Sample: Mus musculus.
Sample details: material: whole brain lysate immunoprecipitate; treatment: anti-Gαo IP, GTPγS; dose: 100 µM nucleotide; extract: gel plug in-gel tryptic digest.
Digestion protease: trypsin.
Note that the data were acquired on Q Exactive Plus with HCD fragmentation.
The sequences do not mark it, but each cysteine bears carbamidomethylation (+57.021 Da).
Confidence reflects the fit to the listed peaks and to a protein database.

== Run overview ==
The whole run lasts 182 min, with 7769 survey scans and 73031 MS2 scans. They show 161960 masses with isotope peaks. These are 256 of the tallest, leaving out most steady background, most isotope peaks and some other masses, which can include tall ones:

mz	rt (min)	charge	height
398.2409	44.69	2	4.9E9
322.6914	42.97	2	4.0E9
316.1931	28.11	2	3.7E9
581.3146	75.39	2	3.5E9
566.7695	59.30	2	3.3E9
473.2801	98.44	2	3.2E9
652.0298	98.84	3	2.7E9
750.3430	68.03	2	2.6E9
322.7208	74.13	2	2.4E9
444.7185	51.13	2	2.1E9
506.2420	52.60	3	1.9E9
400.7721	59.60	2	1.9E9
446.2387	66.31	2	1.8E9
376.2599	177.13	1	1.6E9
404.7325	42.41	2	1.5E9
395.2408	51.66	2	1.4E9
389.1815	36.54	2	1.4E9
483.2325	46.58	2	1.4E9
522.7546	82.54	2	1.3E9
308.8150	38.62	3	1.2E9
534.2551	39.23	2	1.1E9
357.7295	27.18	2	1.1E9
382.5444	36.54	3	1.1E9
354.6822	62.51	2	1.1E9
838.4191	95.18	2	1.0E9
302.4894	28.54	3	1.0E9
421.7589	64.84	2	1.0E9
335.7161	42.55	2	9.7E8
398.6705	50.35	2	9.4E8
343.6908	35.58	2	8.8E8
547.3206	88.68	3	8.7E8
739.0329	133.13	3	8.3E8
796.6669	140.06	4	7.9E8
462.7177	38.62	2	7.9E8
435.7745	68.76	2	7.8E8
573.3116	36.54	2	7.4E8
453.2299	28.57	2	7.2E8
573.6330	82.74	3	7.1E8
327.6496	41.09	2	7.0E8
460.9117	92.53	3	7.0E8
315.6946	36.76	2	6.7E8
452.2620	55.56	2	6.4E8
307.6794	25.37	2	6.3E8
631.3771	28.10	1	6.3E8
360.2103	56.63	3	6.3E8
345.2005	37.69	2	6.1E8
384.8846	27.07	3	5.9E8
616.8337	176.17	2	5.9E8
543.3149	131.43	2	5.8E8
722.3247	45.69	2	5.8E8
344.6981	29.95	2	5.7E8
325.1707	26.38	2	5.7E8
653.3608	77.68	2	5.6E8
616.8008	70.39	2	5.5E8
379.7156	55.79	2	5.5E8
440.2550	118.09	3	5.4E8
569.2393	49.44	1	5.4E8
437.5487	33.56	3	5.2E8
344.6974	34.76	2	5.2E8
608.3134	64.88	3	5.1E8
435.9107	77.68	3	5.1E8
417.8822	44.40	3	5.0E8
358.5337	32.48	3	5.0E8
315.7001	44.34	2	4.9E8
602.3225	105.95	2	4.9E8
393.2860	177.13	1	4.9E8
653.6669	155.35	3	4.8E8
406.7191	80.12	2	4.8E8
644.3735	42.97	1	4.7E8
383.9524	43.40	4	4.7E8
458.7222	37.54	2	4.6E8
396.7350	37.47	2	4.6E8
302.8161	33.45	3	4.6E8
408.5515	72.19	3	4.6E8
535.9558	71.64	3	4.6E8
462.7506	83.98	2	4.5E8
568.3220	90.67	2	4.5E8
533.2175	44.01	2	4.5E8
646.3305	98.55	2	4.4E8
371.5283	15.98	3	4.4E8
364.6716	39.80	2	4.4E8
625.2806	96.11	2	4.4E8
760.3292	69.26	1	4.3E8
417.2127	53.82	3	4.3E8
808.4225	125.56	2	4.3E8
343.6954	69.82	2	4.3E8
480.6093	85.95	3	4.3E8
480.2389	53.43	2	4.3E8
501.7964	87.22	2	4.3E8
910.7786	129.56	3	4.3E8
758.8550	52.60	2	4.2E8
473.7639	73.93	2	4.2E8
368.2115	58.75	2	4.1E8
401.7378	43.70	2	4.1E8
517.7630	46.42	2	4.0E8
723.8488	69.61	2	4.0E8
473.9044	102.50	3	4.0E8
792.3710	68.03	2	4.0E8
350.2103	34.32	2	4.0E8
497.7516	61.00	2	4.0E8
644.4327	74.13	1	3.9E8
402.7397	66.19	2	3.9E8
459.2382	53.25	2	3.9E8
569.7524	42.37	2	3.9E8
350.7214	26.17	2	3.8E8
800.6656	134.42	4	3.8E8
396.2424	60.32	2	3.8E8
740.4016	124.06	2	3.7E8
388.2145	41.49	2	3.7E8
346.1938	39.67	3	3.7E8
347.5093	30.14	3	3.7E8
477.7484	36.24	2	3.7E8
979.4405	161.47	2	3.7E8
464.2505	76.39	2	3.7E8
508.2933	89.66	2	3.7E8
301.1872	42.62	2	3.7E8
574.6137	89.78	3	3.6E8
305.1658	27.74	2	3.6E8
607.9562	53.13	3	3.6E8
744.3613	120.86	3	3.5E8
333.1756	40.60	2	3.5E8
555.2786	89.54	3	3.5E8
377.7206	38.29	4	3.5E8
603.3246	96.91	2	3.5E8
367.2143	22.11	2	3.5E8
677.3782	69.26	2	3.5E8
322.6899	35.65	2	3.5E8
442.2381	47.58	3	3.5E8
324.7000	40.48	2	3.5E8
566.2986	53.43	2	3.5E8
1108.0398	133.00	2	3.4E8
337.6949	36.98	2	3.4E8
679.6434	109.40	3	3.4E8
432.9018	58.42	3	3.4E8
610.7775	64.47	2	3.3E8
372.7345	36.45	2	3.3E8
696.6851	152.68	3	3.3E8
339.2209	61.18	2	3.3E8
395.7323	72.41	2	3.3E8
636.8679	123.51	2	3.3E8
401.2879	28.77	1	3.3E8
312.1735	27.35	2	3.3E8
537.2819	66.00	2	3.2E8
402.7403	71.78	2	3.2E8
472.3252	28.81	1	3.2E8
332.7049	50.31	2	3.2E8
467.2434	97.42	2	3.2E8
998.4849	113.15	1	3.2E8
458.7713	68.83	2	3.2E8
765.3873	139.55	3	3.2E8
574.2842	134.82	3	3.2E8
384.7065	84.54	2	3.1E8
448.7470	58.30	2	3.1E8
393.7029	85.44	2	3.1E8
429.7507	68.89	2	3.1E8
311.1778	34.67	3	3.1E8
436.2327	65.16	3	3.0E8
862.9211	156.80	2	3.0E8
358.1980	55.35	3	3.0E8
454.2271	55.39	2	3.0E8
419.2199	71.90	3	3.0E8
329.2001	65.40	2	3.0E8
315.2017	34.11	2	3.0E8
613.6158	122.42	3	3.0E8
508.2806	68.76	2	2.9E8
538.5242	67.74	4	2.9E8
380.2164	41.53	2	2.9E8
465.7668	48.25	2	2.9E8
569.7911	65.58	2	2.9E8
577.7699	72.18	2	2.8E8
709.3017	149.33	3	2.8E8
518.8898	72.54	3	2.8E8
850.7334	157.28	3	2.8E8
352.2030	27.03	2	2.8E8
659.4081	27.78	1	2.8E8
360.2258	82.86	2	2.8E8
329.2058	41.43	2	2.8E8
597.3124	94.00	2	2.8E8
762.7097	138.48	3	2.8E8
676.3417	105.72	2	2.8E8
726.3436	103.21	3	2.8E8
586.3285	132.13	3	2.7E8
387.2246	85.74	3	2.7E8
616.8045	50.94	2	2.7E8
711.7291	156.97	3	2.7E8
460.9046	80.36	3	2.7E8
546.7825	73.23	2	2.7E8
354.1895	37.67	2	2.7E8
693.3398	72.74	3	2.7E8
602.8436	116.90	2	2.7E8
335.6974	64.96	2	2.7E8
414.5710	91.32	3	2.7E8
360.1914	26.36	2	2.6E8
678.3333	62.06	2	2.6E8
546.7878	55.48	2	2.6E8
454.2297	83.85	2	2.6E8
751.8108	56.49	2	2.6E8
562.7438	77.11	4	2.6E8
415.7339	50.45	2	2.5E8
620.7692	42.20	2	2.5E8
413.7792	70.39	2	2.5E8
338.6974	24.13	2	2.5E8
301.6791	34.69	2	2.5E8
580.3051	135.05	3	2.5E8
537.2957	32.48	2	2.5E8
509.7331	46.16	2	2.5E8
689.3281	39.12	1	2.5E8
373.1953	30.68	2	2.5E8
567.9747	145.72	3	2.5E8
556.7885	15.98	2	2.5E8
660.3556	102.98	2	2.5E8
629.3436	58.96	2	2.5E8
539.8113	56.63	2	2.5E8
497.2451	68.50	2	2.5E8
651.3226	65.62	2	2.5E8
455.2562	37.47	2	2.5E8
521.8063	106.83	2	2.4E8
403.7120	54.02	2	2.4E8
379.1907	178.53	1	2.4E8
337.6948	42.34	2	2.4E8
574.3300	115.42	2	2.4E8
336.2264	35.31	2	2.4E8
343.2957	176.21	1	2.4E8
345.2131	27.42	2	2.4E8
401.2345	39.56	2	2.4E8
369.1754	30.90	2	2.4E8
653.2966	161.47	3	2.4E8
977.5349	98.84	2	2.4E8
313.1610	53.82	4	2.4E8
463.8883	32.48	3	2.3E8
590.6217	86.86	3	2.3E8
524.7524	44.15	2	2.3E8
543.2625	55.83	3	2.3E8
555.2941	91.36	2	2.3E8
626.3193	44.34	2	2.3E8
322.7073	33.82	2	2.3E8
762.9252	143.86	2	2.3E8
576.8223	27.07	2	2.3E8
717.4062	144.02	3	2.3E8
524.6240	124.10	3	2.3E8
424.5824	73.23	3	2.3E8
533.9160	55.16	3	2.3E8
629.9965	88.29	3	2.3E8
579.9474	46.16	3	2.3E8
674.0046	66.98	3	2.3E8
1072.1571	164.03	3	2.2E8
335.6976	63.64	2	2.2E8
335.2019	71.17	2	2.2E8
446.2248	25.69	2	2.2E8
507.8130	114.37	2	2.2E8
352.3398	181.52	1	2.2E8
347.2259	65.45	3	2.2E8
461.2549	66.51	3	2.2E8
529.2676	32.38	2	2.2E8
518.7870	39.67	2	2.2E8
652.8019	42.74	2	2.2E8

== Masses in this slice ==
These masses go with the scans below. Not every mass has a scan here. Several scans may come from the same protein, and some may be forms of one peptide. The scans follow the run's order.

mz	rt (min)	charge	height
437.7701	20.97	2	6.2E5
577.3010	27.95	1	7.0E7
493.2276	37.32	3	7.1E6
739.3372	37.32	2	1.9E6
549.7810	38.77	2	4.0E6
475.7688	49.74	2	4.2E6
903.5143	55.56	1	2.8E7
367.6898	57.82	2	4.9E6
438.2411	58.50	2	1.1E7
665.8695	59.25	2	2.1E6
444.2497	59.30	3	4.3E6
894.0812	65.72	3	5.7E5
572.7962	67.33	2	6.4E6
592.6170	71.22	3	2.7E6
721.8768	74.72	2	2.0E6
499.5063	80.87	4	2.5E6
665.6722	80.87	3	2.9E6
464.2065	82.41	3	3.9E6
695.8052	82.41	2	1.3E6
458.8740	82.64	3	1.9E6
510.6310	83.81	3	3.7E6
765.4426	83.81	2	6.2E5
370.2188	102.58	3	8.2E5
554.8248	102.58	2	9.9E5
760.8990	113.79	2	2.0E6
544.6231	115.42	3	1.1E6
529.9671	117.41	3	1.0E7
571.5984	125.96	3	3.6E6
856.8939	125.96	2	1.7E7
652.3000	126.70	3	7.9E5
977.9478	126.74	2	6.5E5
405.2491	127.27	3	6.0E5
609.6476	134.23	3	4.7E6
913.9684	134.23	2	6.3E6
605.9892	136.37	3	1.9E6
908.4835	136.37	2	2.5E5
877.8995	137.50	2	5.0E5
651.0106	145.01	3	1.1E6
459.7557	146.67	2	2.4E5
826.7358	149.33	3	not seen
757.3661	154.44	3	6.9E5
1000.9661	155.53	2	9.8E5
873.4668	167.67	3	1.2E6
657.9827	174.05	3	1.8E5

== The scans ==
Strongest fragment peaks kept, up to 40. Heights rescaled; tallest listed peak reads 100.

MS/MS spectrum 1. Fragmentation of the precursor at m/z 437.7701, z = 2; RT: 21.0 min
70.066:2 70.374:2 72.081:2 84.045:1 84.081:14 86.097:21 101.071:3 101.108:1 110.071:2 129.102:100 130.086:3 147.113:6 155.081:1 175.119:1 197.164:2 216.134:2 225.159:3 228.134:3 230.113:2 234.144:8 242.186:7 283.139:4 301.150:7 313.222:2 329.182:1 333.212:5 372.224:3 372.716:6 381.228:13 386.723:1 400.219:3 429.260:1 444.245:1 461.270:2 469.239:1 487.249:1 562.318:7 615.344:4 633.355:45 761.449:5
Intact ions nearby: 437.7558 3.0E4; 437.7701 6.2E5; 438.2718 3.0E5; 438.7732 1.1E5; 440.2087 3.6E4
Proposed sequence: LKATQVSK (99%)
Ion assignments: imm. V 72.08, imm. Q-NH3 84.05, imm. K-NH3 84.08, imm. L/I 86.10, imm. Q 101.07, imm. K 101.11, y1-H2O 129.10, y1-NH3 130.09, y1 147.11, y2-H2O 216.13, b2-NH3 225.16, internal-QV 228.13, internal-TQ 230.11, y2 234.14, b2 242.19, internal-ATQ-H2O 283.14, internal-ATQ 301.15, b3 313.22, internal-TQV 329.18, y3 333.21, y7-H2O++ 372.22, y7-NH3++ 372.72, y7++ 381.23, internal-ATQV 400.22, parent-NH3++ 429.26, y4-NH3 444.25, y4 461.27, y5 562.32, y6-H2O 615.34, y6 633.36, y7 761.45

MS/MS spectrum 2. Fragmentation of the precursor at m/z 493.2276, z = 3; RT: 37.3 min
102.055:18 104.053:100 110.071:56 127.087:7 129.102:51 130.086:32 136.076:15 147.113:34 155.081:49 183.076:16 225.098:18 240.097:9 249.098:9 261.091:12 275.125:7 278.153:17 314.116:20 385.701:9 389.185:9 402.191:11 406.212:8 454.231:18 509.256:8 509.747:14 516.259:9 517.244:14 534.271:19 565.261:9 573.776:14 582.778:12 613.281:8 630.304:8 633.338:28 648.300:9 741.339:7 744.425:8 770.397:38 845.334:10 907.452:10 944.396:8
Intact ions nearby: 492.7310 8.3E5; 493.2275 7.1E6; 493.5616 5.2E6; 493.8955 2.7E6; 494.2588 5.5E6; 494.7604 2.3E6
Proposed sequence: (pyro)-QAMEQHHVQQMK (99%)
Ion assignments: imm. E 102.06, imm. M 104.05, imm. H 110.07, y1-H2O 129.10, y1-NH3 130.09, y1 147.11, a2 155.08, b2 183.08, internal-ME 261.09, internal-HH 275.13, y2 278.15, b3 314.12, y6++ 385.70, y3-NH3 389.19, y3 406.21, y7++ 454.23, y8-NH3++ 509.75, y4-H2O 516.26, y4-NH3 517.24, y4 534.27, y9-H2O++ 573.78, y9++ 582.78, y5 633.34, y10++ 648.30, y6 770.40, b7 845.33, y7 907.45, b8 944.40

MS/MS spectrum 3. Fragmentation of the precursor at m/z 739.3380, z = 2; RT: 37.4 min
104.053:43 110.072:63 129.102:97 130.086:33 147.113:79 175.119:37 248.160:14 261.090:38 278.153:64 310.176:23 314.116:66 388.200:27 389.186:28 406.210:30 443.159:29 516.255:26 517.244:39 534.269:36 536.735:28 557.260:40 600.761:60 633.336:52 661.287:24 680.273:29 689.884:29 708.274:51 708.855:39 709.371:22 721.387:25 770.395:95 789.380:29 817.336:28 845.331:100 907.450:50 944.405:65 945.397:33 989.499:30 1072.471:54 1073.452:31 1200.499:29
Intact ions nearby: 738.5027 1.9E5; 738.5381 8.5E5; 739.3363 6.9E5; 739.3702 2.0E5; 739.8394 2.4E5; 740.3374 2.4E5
Same neutral mass as scan 2, in a different charge state and at about the same time. Shared peaks include scan 2's b8, y1, y2, y3, y4, y5, y6 and y7.
Proposed sequence: (pyro)-QAMEQHHVQQMK (99%)
Ion assignments: imm. M 104.05, imm. H 110.07, y1-H2O 129.10, y1-NH3 130.09, y1 147.11, internal-ME 261.09, y2 278.15, b3 314.12, y3-H2O 388.20, y3-NH3 389.19, y3 406.21, b4 443.16, y4-H2O 516.26, y4-NH3 517.24, y4 534.27, b9++ 536.74, b10++ 600.76, y5 633.34, b6 708.27, y6 770.40, a7 817.34, b7 845.33, y7 907.45, b8 944.41, b9 1072.47, b10 1200.50

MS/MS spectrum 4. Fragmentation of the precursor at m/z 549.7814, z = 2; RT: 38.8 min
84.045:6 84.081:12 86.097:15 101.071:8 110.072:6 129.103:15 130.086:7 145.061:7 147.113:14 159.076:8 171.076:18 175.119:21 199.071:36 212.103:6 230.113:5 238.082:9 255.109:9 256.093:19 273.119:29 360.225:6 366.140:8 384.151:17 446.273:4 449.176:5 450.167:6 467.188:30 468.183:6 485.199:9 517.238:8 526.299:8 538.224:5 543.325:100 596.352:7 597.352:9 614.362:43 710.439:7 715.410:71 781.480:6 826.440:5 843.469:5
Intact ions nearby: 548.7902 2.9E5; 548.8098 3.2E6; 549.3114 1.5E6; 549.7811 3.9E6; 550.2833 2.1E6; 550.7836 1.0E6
Proposed sequence: (+26)-DGGQTAPASIR (85%)
Ion assignments: imm. Q-NH3 84.05, imm. L/I 86.10, imm. Q 101.07, internal-AS 159.08, a2 171.08, y1 175.12, b2 199.07, internal-QT-H2O 212.10, internal-QT 230.11, b3-H2O 238.08, b3 256.09, b4-H2O 366.14, b4 384.15, y4 446.27, b5-H2O 467.19, b5 485.20, y5-NH3 526.30, b6-H2O 538.22, y5 543.33, y6-H2O 596.35, y6 614.36, y7 715.41, y8-NH3 826.44, y8 843.47

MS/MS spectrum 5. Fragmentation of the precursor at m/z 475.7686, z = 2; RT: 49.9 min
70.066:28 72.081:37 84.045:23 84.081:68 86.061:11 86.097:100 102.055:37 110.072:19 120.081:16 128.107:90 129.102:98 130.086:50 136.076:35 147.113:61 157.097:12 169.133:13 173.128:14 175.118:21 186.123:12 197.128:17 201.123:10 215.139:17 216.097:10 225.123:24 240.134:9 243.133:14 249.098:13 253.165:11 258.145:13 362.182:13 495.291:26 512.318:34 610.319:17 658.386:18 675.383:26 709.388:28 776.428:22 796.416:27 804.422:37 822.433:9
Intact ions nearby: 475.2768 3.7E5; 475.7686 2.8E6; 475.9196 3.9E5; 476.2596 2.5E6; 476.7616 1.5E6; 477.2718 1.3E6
Proposed sequence: IRLEYEK (85%)
Ion assignments: imm. E-H2O 84.05, imm. K-NH3 84.08, imm. L/I 86.10, imm. E 102.06, y1-H2O 129.10, y1-NH3 130.09, imm. Y 136.08, y1 147.11, b2-NH3 253.17, y2-H2O 258.15, b4-NH3 495.29, b4 512.32, b5 675.38, a6 776.43, b6 804.42

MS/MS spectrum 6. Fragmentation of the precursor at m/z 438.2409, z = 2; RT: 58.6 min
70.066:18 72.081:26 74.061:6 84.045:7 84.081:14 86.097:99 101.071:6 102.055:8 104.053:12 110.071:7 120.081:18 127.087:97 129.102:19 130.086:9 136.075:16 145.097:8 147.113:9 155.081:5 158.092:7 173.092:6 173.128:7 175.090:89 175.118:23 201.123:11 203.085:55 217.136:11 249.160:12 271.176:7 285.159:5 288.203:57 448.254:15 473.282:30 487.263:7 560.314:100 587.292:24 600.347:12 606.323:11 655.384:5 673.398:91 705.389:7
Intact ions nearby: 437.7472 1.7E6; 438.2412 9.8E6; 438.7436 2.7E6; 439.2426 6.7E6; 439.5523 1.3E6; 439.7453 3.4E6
Proposed sequence: AMLSGQLR (60%); or AMLSANIR (35%)
Different peptides fit this precursor.
Ion assignments, taking the likeliest candidate: imm. Q-NH3 84.05, imm. L/I 86.10, imm. Q 101.07, imm. M 104.05, y1-NH3 158.09, internal-LS-CO 173.13, a2 175.09, y1 175.12, internal-LS 201.12, b2 203.09, y2-NH3 271.18, y2 288.20, y4 473.28, y5 560.31, y6-H2O 655.38, y6 673.40

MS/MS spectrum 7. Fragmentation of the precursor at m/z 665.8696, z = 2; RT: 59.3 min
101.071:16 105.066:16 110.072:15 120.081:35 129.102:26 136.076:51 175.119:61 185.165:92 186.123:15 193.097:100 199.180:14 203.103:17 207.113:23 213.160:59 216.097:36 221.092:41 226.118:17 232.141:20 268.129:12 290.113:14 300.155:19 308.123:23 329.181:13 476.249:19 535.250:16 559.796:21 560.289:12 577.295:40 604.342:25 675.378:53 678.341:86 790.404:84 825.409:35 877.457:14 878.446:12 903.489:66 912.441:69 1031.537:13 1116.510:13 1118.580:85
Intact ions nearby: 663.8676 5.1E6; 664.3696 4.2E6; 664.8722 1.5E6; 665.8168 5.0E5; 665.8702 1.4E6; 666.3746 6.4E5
Proposed sequence: VLSQLDASVKDR (99%)
Ion assignments: imm. Q 101.07, y1 175.12, a2 185.17, b2 213.16, internal-SQ 216.10, internal-LDA 300.16, internal-LSQ 329.18, y10++ 559.80, y5 604.34, y6 675.38, y7 790.40, y8 903.49, y10 1118.58

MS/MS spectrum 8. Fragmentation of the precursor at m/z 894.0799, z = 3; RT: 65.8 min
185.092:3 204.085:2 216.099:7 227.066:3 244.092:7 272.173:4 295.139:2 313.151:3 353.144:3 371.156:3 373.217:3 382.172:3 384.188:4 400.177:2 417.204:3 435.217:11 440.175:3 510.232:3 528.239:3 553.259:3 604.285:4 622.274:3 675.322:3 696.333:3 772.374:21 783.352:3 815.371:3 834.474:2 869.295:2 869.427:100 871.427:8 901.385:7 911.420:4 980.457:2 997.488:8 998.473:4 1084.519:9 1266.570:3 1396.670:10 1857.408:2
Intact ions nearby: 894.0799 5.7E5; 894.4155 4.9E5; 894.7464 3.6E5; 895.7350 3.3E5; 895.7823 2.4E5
Proposed sequence: DQPDGTSLSPAQSPSQSQPPAACTPR (90%)
Ion assignments: internal-SP 185.09, a2 216.10, b2-NH3 227.07, b2 244.09, y2 272.17, a3 313.15, internal-PDGT 371.16, y3 373.22, internal-SPAQ 384.19, y8++ 435.22, internal-PSQSQ 528.24, y5 604.29, y6 675.32, y7 772.37, y8 869.43, b9 901.39, y9-NH3 980.46, y9 997.49, y10 1084.52, y13 1396.67

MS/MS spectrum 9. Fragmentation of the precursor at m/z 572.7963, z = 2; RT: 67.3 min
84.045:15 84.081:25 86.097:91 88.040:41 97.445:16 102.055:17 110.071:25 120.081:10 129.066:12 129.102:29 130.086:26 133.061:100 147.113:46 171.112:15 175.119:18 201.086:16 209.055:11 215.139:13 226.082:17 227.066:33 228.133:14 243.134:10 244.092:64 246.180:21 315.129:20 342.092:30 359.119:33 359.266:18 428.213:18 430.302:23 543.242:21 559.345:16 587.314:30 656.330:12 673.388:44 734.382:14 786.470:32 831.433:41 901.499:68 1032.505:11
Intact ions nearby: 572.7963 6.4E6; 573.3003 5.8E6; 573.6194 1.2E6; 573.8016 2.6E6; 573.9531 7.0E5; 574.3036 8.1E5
Proposed sequence: DQDLNEALVK (99%)
Ion assignments: imm. E-H2O 84.05, imm. K-NH3 84.08, imm. L/I 86.10, a1 88.04, imm. E 102.06, y1-H2O 129.10, y1-NH3 130.09, y1 147.11, internal-EA 201.09, b2-H2O 226.08, b2-NH3 227.07, b2 244.09, y2 246.18, internal-NEA 315.13, b3-NH3 342.09, b3 359.12, y3 359.27, internal-LNEA 428.21, y4 430.30, y5 559.35, y6 673.39, y7 786.47, y8 901.50
Probably co-isolated: LGGSPFGPAGTGK, charge 2, m/z 573.30; its peaks: b2 171.11, b3 228.13, y7 587.31, y8 734.38, y9 831.43, y12 1032.51

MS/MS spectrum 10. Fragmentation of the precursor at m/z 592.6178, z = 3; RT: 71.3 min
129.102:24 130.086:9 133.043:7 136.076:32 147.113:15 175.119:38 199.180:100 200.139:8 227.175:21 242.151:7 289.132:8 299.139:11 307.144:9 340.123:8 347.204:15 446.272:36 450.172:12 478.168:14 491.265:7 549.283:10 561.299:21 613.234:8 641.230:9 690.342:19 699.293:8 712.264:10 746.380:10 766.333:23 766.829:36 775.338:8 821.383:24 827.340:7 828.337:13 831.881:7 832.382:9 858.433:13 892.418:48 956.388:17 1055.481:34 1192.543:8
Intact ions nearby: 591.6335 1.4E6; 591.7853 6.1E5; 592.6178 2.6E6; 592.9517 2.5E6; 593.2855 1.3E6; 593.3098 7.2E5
Proposed sequence: unassigned

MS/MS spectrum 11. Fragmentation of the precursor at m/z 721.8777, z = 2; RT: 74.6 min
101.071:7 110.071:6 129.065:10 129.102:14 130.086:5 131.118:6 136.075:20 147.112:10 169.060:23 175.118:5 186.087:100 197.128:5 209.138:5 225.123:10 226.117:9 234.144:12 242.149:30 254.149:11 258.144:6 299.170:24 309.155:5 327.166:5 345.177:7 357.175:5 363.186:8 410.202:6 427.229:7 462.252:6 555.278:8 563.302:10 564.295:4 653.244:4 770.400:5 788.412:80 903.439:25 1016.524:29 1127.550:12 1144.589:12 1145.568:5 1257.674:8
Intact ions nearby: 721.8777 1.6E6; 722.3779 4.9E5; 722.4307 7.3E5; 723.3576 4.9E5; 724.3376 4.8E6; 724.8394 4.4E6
Proposed sequence: GQIQLDPQTVESK (99%)
Ion assignments: imm. Q 101.07, y1-H2O 129.10, y1-NH3 130.09, y1 147.11, b2-NH3 169.06, b2 186.09, internal-PQ 226.12, y2 234.14, internal-QI 242.15, b3 299.17, internal-PQT-H2O 309.16, internal-PQT 327.17, y3-H2O 345.18, internal-QLD 357.18, y3 363.19, b4-NH3 410.20, b4 427.23, y4 462.25, internal-PQTVE 555.28, y5 563.30, y7-H2O 770.40, y7 788.41, y8 903.44, y9 1016.52, y10-NH3 1127.55, y10 1144.59, y11 1257.67

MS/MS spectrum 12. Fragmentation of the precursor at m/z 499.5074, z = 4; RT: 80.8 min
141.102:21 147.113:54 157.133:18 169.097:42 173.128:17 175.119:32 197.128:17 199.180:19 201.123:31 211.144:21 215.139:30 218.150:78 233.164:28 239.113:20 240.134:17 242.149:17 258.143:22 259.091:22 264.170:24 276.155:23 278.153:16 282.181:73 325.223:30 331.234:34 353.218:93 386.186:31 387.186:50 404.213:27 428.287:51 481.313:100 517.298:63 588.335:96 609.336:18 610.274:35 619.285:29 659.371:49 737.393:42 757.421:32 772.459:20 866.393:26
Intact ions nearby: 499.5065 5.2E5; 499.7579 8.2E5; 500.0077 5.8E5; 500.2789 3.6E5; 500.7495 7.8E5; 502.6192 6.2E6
Proposed sequence: EELGHKELEGDVAALQEK (90%)
Ion assignments: y1 147.11, internal-VAA 242.15, y2-H2O 258.14, b2 259.09, y2 276.16, y3-NH3 387.19, y3 404.21, y4 517.30, y5 588.34, b11++ 619.29, y6 659.37

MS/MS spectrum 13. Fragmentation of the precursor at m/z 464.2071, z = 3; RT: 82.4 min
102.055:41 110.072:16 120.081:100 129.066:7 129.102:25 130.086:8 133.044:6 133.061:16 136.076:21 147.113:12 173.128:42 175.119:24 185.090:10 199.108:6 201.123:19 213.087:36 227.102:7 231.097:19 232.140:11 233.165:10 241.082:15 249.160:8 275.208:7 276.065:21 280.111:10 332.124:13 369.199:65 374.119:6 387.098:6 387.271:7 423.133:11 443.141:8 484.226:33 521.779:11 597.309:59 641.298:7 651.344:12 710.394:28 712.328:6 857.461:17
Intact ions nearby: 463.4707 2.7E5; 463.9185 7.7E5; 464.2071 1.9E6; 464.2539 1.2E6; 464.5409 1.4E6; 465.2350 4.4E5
Proposed sequence: (ac)-SEDCFILDHGR (90%)
Ion assignments: a1 102.06, imm. H 110.07, imm. F 120.08, imm. C(cam) 133.04, y1 175.12, a2 231.10, y2 232.14, b2-H2O 241.08, internal-DC 276.07, y3 369.20, b3 374.12, internal-DCF 423.13, y4 484.23, y5 597.31, y6 710.39, y7 857.46

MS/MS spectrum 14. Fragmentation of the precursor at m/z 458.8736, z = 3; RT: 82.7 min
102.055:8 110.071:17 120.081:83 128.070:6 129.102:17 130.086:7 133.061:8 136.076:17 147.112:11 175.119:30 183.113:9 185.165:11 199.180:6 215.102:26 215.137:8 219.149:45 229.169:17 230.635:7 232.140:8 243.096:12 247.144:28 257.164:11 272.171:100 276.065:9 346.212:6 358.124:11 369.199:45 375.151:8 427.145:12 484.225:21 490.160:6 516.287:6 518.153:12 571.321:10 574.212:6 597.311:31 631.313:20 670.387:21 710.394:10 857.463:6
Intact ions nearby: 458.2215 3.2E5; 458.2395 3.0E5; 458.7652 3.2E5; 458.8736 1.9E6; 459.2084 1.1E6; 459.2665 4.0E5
Relative to scan 13, the neutral mass is about 16.00 Da lighter. Shared peaks include scan 13's y1, y2, y3, y4, y5, y6 and y7. Shifted by that mass: scan 13's b3 to 358.12.
Proposed sequence: (+26)-SEDCFILDHGR (90%)
Ion assignments: imm. E 102.06, imm. H 110.07, imm. F 120.08, y1 175.12, a2 215.10, y2 232.14, b2 243.10, internal-DC 276.07, b3 358.12, y3 369.20, y4 484.23, a4 490.16, b4 518.15, y5 597.31, y6 710.39, y7 857.46

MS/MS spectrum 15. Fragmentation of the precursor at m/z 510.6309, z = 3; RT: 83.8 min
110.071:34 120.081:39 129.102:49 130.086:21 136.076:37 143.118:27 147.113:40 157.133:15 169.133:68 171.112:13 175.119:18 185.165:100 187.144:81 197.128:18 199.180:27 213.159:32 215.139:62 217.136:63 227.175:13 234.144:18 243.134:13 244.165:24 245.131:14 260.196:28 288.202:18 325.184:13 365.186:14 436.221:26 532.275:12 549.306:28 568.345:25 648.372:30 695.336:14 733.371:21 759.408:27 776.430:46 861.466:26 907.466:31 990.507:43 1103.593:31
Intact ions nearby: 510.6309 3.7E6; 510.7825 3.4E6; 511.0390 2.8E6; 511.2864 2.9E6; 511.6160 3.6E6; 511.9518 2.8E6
Proposed sequence: VITLIEKENTELK (99%)
Ion assignments: y1-H2O 129.10, y1-NH3 130.09, y1 147.11, a2 185.17, b2 213.16, y2 260.20, y6 733.37, y7 861.47, y8 990.51, y9 1103.59

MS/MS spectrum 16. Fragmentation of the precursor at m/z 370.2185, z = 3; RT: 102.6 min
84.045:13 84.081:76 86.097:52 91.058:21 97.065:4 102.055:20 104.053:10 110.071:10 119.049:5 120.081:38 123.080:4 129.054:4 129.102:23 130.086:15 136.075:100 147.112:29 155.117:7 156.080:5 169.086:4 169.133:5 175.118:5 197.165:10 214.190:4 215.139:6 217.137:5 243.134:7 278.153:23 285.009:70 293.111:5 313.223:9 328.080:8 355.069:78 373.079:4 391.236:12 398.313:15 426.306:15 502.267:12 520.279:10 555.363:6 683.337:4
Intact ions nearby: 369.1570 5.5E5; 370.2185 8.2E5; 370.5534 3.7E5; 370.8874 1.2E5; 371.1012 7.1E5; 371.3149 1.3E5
Proposed sequence: KIALYELMK (99%)
Ion assignments: imm. E-H2O 84.05, imm. K-NH3 84.08, imm. L/I 86.10, imm. E 102.06, imm. M 104.05, y1-H2O 129.10, y1-NH3 130.09, imm. Y 136.08, y1 147.11, a2 214.19, y2 278.15, b3 313.22, y3 391.24, a4 398.31, b4 426.31, y4-H2O 502.27, y4 520.28, y5 683.34

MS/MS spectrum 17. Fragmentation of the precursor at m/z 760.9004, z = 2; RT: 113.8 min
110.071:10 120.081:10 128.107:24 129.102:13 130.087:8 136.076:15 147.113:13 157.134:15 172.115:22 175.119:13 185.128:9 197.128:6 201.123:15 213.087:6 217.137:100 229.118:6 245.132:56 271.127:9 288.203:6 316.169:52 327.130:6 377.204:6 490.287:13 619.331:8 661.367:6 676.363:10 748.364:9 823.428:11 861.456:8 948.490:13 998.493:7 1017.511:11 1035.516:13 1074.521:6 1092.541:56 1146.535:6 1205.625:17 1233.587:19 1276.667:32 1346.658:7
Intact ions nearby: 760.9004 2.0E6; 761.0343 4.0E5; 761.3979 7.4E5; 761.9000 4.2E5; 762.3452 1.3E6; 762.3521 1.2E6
Proposed sequence: MIALGSSLEETEIK (99%)
Ion assignments: y1-H2O 129.10, y1-NH3 130.09, y1 147.11, internal-IA-CO 157.13, internal-IA 185.13, internal-SL 201.12, a2 217.14, b2 245.13, b3 316.17, y4 490.29, y5 619.33, y7 861.46, y8 948.49, y9-H2O 1017.51, y9 1035.52, y10-H2O 1074.52, y10 1092.54, y11 1205.63, y12 1276.67

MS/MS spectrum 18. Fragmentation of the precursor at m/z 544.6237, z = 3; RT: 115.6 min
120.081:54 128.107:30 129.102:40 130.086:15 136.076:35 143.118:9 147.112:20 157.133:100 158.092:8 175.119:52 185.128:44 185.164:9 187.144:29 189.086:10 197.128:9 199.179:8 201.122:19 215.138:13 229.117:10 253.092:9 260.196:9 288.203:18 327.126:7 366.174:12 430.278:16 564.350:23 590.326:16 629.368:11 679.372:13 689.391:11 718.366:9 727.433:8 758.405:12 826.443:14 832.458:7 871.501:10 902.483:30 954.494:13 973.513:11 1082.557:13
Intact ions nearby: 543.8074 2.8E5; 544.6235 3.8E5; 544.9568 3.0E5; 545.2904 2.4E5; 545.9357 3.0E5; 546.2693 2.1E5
Proposed sequence: AILDHQQFDYIIR (99%)
Ion assignments: imm. F 120.08, imm. Y 136.08, a2 157.13, y1-NH3 158.09, y1 175.12, b2 185.13, internal-LD-CO 201.12, internal-LD 229.12, internal-DH 253.09, y2 288.20, internal-LDH 366.17, y4 564.35, y5 679.37, y6 826.44, y7 954.49, y8 1082.56

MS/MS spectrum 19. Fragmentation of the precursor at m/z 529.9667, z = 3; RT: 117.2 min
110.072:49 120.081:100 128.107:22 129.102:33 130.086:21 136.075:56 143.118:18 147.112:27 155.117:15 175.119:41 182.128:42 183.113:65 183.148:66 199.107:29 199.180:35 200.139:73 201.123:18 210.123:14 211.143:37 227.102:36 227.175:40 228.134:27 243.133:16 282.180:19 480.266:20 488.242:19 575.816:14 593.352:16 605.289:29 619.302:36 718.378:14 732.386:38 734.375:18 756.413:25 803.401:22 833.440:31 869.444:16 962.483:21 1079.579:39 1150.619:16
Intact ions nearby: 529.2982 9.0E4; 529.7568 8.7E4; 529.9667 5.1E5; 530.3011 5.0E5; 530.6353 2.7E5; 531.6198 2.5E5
Proposed sequence: QVPIAPLHLSLEDR (99%)
Ion assignments: imm. H 110.07, y1 175.12, a2 200.14, b2-H2O 210.12, b2 228.13, internal-PIA 282.18, y10++ 575.82, y5 619.30, y6 732.39, y7 869.44, y9 1079.58, y10 1150.62

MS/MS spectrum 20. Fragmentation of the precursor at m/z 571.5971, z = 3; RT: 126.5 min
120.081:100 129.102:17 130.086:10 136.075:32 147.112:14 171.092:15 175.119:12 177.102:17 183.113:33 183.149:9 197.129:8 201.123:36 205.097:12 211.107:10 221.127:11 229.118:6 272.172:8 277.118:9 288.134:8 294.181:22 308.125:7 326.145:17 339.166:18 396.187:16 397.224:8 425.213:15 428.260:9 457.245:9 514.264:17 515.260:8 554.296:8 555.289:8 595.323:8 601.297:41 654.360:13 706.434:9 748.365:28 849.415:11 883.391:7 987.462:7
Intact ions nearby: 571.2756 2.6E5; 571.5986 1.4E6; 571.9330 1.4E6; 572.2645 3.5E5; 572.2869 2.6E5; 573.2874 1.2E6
Proposed sequence: EVQGFESSTFSGYFK (99%)
Ion assignments: imm. F 120.08, y1-H2O 129.10, y1-NH3 130.09, imm. Y 136.08, y1 147.11, internal-GF-CO 177.10, a2 201.12, internal-GF 205.10, b2-H2O 211.11, b2 229.12, internal-FE 277.12, y2 294.18, internal-SGY 308.13, b3-H2O 339.17, b4-H2O 396.19, y7++ 425.21, y3 457.25, y4 514.26, y5 601.30, y6 748.37, y7 849.42

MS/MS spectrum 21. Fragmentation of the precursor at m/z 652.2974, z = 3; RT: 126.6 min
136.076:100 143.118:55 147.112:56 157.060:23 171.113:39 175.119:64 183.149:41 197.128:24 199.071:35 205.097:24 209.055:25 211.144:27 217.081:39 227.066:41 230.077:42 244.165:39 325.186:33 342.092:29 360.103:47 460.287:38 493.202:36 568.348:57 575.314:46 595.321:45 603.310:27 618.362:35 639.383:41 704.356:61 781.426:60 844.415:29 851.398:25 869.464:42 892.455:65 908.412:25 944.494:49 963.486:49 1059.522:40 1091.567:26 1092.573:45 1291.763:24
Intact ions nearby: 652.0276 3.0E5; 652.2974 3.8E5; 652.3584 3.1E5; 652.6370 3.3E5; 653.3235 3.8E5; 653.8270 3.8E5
Proposed sequence: FGMLDTIDGPGM(ox)EDTALR (90%)
Ion assignments: y1 175.12, b2 205.10, y4 460.29, y5 575.31, y6 704.36, y8-CH4SO 844.42, y7 851.40, y8 908.41

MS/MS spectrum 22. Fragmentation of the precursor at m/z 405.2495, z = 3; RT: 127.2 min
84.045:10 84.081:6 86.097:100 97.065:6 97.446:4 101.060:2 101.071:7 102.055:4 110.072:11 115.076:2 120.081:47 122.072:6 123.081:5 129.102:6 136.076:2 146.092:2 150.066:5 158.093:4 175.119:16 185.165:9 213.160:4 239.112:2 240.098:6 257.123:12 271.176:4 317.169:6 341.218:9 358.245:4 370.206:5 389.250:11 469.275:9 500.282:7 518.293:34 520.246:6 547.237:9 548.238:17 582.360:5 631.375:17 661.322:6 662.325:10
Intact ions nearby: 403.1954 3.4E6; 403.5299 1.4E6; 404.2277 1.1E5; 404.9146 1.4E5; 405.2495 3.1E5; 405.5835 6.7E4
Proposed sequence: VIQQILETLR selected as M+1 (99%)
Ion assignments: imm. E-H2O 84.05, imm. L/I 86.10, imm. Q 101.07, imm. E 102.06, y1-NH3 158.09, y1 175.12, a2 185.17, b2 213.16, internal-QQ 257.12, y2-NH3 271.18, b3 341.22, internal-IQQ 370.21, y3 389.25, b4 469.28, y4-H2O 500.28, y4 518.29, b5 582.36, y5 631.38

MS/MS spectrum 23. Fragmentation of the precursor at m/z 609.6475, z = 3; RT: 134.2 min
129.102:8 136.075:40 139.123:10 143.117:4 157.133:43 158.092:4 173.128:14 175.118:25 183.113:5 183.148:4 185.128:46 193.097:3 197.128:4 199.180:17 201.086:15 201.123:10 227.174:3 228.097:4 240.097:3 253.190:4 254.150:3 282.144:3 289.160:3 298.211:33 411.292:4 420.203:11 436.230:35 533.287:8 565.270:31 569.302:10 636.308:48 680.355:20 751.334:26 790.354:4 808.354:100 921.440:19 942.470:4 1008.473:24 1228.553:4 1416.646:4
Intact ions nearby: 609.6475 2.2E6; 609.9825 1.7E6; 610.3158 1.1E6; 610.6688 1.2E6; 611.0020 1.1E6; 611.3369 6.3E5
Proposed sequence: ALLISTGYSLGDAEFNR (99%)
Ion assignments: imm. Y 136.08, a2 157.13, y1-NH3 158.09, internal-IS-CO 173.13, y1 175.12, internal-IS-H2O 183.11, b2 185.13, internal-LL-CO 199.18, internal-AE 201.09, internal-IS 201.12, internal-LL 227.17, y2 289.16, b3 298.21, b4 411.29, y3 436.23, y4 565.27, y5 636.31, y6 751.33, y7 808.35, y8 921.44, y9 1008.47, y11 1228.55, y13 1416.65

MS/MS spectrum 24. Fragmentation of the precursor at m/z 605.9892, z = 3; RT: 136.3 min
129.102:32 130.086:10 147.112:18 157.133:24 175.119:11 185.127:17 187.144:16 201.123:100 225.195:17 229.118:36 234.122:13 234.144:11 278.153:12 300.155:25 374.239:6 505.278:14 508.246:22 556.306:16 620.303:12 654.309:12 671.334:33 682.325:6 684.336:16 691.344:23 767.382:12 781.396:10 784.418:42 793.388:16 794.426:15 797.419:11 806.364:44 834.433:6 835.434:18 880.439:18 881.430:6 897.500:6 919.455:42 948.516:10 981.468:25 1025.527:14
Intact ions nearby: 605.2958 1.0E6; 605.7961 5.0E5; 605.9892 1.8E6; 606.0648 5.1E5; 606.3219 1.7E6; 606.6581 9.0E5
Proposed sequence: DLKAENLLLDADMNIK (98%)
Ion assignments: y1-H2O 129.10, y1-NH3 130.09, y1 147.11, a2 201.12, b2 229.12, internal-LDA 300.16, y3 374.24, y4 505.28, y5 620.30, b6-NH3 654.31, b6 671.33, y6 691.34, b7-NH3 767.38, b7 784.42, y14++ 794.43, y7 806.36, b15++ 835.43, b8 897.50, y8 919.46

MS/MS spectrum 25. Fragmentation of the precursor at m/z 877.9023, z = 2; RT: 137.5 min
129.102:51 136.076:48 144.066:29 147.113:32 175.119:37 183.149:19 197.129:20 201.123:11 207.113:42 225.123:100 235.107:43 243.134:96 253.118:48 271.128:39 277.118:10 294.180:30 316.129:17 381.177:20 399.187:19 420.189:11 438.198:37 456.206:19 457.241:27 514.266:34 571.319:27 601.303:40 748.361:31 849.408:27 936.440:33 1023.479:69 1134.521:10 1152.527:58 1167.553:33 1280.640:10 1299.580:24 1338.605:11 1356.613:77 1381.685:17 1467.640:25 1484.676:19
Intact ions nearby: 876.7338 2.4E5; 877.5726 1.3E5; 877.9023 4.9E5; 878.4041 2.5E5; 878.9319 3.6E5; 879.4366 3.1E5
Proposed sequence: (ac)-EVQGFESSTFSGYFK (45%)
Ion assignments: y1-H2O 129.10, imm. Y 136.08, a1 144.07, y1 147.11, internal-FS-CO 207.11, internal-FS 235.11, a2 243.13, b2-H2O 253.12, b2 271.13, internal-FE 277.12, y2 294.18, b3-H2O 381.18, b3 399.19, b4-H2O 438.20, b4 456.21, y3 457.24, y4 514.27, y5 601.30, y6 748.36, y7 849.41, y8 936.44, y9 1023.48, y10-H2O 1134.52, y10 1152.53, y11 1299.58, y12-H2O 1338.61, y12 1356.61, y13-NH3 1467.64, y13 1484.68

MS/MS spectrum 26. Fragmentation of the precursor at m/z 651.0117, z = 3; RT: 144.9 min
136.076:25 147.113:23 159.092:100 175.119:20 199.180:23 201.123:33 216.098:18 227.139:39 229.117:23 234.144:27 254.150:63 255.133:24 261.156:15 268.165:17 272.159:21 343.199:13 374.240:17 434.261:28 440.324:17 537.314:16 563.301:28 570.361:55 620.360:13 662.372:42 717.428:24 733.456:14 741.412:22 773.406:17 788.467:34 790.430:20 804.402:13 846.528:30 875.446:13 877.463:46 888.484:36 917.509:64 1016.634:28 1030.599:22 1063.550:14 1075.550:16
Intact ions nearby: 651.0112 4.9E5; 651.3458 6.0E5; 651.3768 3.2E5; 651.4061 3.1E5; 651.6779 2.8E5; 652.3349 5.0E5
Proposed sequence: KVLVN(deam)GEFWSQVESLSK (95%)
Ion assignments: y1 147.11, imm. W 159.09, y2 234.14, y4 434.26, b4 440.32, y5 563.30, y6 662.37, b7 741.41, y7-NH3 773.41, y7 790.43, y8 877.46, b8 888.48, y9 1063.55

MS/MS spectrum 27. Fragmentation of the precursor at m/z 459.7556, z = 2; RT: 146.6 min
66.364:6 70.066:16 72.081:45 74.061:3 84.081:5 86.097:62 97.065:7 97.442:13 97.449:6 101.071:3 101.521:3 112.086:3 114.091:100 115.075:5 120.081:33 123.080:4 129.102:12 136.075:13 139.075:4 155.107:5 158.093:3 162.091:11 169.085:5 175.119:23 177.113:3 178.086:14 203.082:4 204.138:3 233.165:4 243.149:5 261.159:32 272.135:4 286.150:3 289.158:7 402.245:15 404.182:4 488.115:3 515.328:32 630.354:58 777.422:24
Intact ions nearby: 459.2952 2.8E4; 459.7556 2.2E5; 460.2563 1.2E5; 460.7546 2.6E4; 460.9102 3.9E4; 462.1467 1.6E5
Proposed sequence: (ac)-VFDLLNR (90%)
Ion assignments: imm. V 72.08, imm. L/I 86.10, imm. R-NH3 112.09, a1 114.09, imm. F 120.08, y1-NH3 158.09, y1 175.12, a2 261.16, y2-NH3 272.14, b2 289.16, y3 402.25, b3 404.18, y4 515.33, b5 630.35, y6 777.42

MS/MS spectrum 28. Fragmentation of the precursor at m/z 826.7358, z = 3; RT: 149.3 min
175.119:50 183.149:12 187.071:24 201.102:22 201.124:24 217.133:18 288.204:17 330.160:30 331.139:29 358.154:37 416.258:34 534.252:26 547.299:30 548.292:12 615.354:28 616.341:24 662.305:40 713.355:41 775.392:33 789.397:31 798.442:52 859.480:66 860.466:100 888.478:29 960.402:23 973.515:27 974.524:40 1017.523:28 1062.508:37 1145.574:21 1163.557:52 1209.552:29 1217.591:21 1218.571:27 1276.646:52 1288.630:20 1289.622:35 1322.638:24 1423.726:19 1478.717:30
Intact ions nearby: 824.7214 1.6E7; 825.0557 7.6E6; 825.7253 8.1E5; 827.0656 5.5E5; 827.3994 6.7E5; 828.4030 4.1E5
Proposed sequence: VSN(deam)GAGSMSVSLVADENPFAQGALR (80%)
Ion assignments: y1 175.12, y2 288.20, y4 416.26, y6 615.35, y8 859.48, b11-H2O 960.40, y9 973.52, y11 1217.59, y12 1288.63

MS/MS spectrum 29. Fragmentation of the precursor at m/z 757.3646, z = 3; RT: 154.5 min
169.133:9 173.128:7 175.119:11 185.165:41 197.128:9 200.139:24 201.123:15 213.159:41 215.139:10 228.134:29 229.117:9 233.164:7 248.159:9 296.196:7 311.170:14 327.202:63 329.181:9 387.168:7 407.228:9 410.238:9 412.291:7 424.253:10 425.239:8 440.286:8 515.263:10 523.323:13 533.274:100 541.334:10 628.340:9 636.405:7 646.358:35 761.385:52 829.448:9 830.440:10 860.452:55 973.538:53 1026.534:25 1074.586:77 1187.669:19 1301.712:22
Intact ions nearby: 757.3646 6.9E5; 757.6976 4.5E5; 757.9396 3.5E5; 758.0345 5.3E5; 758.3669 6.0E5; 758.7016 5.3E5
Proposed sequence: VEFAFNCEFVPVEFHEIR selected as M+1 (35%)
Ion assignments: y1 175.12, a2 201.12, b2 229.12, y8 1026.53

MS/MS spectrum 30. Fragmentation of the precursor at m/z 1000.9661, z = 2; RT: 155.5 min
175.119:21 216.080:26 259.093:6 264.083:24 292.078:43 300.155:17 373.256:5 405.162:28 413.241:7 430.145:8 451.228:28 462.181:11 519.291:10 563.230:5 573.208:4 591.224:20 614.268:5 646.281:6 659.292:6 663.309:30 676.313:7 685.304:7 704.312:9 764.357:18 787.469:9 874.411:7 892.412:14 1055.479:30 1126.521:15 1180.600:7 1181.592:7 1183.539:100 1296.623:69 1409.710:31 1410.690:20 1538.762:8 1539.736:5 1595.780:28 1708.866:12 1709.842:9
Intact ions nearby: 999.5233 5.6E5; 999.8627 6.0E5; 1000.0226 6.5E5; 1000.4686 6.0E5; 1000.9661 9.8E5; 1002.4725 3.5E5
Proposed sequence: CMLGEILGAYQTPDFER selected as M+1 (99%)
Ion assignments: y1 175.12, a2 264.08, b2 292.08, internal-LGE 300.16, b3 405.16, internal-LGEI 413.24, y3 451.23, b4 462.18, a5 563.23, b5-H2O 573.21, b5 591.22, y5-NH3 646.28, y5 663.31, a6 676.31, b6 704.31, y6 764.36, b8 874.41, y7 892.41, y8 1055.48, y9 1126.52, y10 1183.54, y11 1296.62, y12 1409.71, y13 1538.76, y14 1595.78, y15 1708.87

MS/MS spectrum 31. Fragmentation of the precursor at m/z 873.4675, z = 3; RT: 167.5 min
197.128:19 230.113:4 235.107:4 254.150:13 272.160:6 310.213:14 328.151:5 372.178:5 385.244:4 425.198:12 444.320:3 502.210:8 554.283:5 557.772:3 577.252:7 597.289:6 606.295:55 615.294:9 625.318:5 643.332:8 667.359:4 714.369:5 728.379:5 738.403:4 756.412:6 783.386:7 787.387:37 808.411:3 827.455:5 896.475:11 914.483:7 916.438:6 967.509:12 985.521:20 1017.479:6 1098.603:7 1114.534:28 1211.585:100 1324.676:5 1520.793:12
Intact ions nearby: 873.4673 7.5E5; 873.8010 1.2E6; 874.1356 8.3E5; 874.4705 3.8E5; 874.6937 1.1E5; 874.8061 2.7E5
Proposed sequence: ASILEEISAALPVLPPTEPLGGCQR (99%)
Ion assignments: internal-PV 197.13, internal-SAA 230.11, b3-H2O 254.15, b3 272.16, internal-LPV 310.21, internal-PTE 328.15, internal-LEE 372.18, b4 385.24, y10++ 557.77, y5 577.25, y11-H2O++ 597.29, y11++ 606.30, b6-H2O 625.32, b6 643.33, b7-H2O 738.40, b7 756.41, y7 787.39, b9-H2O 896.48, b9 914.48, y8 916.44, b10-H2O 967.51, b10 985.52, y9 1017.48, b11 1098.60, y10 1114.53, y11 1211.59, y12 1324.68, y14 1520.79

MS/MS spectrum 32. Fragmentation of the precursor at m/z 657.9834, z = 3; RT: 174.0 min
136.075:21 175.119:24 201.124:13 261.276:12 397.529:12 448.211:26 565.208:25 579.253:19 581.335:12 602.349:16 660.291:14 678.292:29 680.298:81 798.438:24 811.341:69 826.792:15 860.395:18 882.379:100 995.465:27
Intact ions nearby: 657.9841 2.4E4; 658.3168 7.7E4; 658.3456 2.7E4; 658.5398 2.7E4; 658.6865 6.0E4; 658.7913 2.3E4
Proposed sequence: CFAADIISVLAMTMSGER (99%)
Ion assignments: y1 175.12, internal-IS 201.12, y4 448.21, b5 565.21, y5 579.25, b6 678.29, y6 680.30, y7 811.34, b8-H2O 860.40, y8 882.38, y9 995.47

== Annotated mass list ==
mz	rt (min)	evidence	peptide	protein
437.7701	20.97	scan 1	LKATQVSK	Gsn
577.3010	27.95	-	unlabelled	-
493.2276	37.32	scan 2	(pyro)-QAMEQHHVQQMK	Mprip
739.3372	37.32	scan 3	(pyro)-QAMEQHHVQQMK	Mprip
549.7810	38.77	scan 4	(+26)-DGGQTAPASIR	Gsn
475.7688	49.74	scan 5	IRLEYEK	Mprip
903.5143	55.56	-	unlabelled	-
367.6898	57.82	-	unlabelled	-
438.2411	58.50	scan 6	AMLSGQLR (uncertain)	Mprip, if the peptide is right
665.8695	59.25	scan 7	VLSQLDASVKDR	Mprip
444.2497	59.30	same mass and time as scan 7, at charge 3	VLSQLDASVKDR	Mprip
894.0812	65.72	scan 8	DQPDGTSLSPAQSPSQSQPPAACTPR	Mprip
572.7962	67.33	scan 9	DQDLNEALVK	Mprip
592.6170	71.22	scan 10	unlabelled	-
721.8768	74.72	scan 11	GQIQLDPQTVESK	Abr
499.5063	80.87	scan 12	EELGHKELEGDVAALQEK	Mprip
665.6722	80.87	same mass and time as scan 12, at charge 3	EELGHKELEGDVAALQEK	Mprip
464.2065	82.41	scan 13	(ac)-SEDCFILDHGR	Gsn
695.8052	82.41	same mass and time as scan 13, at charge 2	(ac)-SEDCFILDHGR	Gsn
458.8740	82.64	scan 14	(+26)-SEDCFILDHGR	Gsn
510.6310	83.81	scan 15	VITLIEKENTELK	Mprip
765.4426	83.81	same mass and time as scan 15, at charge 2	VITLIEKENTELK	Mprip
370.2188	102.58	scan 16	KIALYELMK	Clasp2
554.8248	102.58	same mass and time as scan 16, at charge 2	KIALYELMK	Clasp2
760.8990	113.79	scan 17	MIALGSSLEETEIK	Mprip
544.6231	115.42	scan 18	AILDHQQFDYIIR	Sbf2
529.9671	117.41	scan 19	QVPIAPLHLSLEDR	Mprip
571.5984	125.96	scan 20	EVQGFESSTFSGYFK	Gsn
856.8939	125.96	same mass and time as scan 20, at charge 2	EVQGFESSTFSGYFK	Gsn
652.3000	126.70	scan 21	FGMLDTIDGPGM(ox)EDTALR	Mprip
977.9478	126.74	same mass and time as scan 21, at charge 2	FGMLDTIDGPGM(ox)EDTALR	Mprip
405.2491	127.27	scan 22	VIQQILETLR selected as M+1	Mprip
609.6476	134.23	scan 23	ALLISTGYSLGDAEFNR	Actn4
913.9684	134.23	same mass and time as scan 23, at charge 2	ALLISTGYSLGDAEFNR	Actn4
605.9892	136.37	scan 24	DLKAENLLLDADMNIK	Mark3 (or a close relative)
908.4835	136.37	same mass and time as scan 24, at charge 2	DLKAENLLLDADMNIK	Mark3 (or a close relative)
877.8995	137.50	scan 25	(ac)-EVQGFESSTFSGYFK (only a guess)	Gsn, if the peptide is right
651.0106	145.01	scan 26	KVLVN(deam)GEFWSQVESLSK	Mprip
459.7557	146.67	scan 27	(ac)-VFDLLNR	Kif2a
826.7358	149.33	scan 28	VSN(deam)GAGSMSVSLVADENPFAQGALR (uncertain)	Gsn, if the peptide is right
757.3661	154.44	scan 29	VEFAFNCEFVPVEFHEIR selected as M+1 (only a guess)	Sbf2, if the peptide is right
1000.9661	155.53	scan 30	CMLGEILGAYQTPDFER selected as M+1	Mprip
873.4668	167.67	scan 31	ASILEEISAALPVLPPTEPLGGCQR	Mprip
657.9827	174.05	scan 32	CFAADIISVLAMTMSGER	Psmd2

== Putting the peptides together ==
- Scans 1, 4, 13, 14 and 20: 4 peptides of Gelsolin (Gsn, P13020). These scans cover residues 146-160, 236-243, 326-336 and 552-562 of its 780 residues. Scans 25 and 28 may belong here too.
- Scans 2, 3, 5, 7, 8, 9, 12, 15, 17, 19, 21, 22, 26, 30 and 31: 14 peptides of Myosin phosphatase Rho-interacting protein (Mprip, Q5SWZ5). These scans cover residues 213-238, 558-575, 616-629, 1030-1053, 1464-1480, 1548-1574, 1632-1656, 1697-1703, 1748-1760, 1816-1839 and 1926-1943 of its 2269 residues. Scan 6 may belong here too.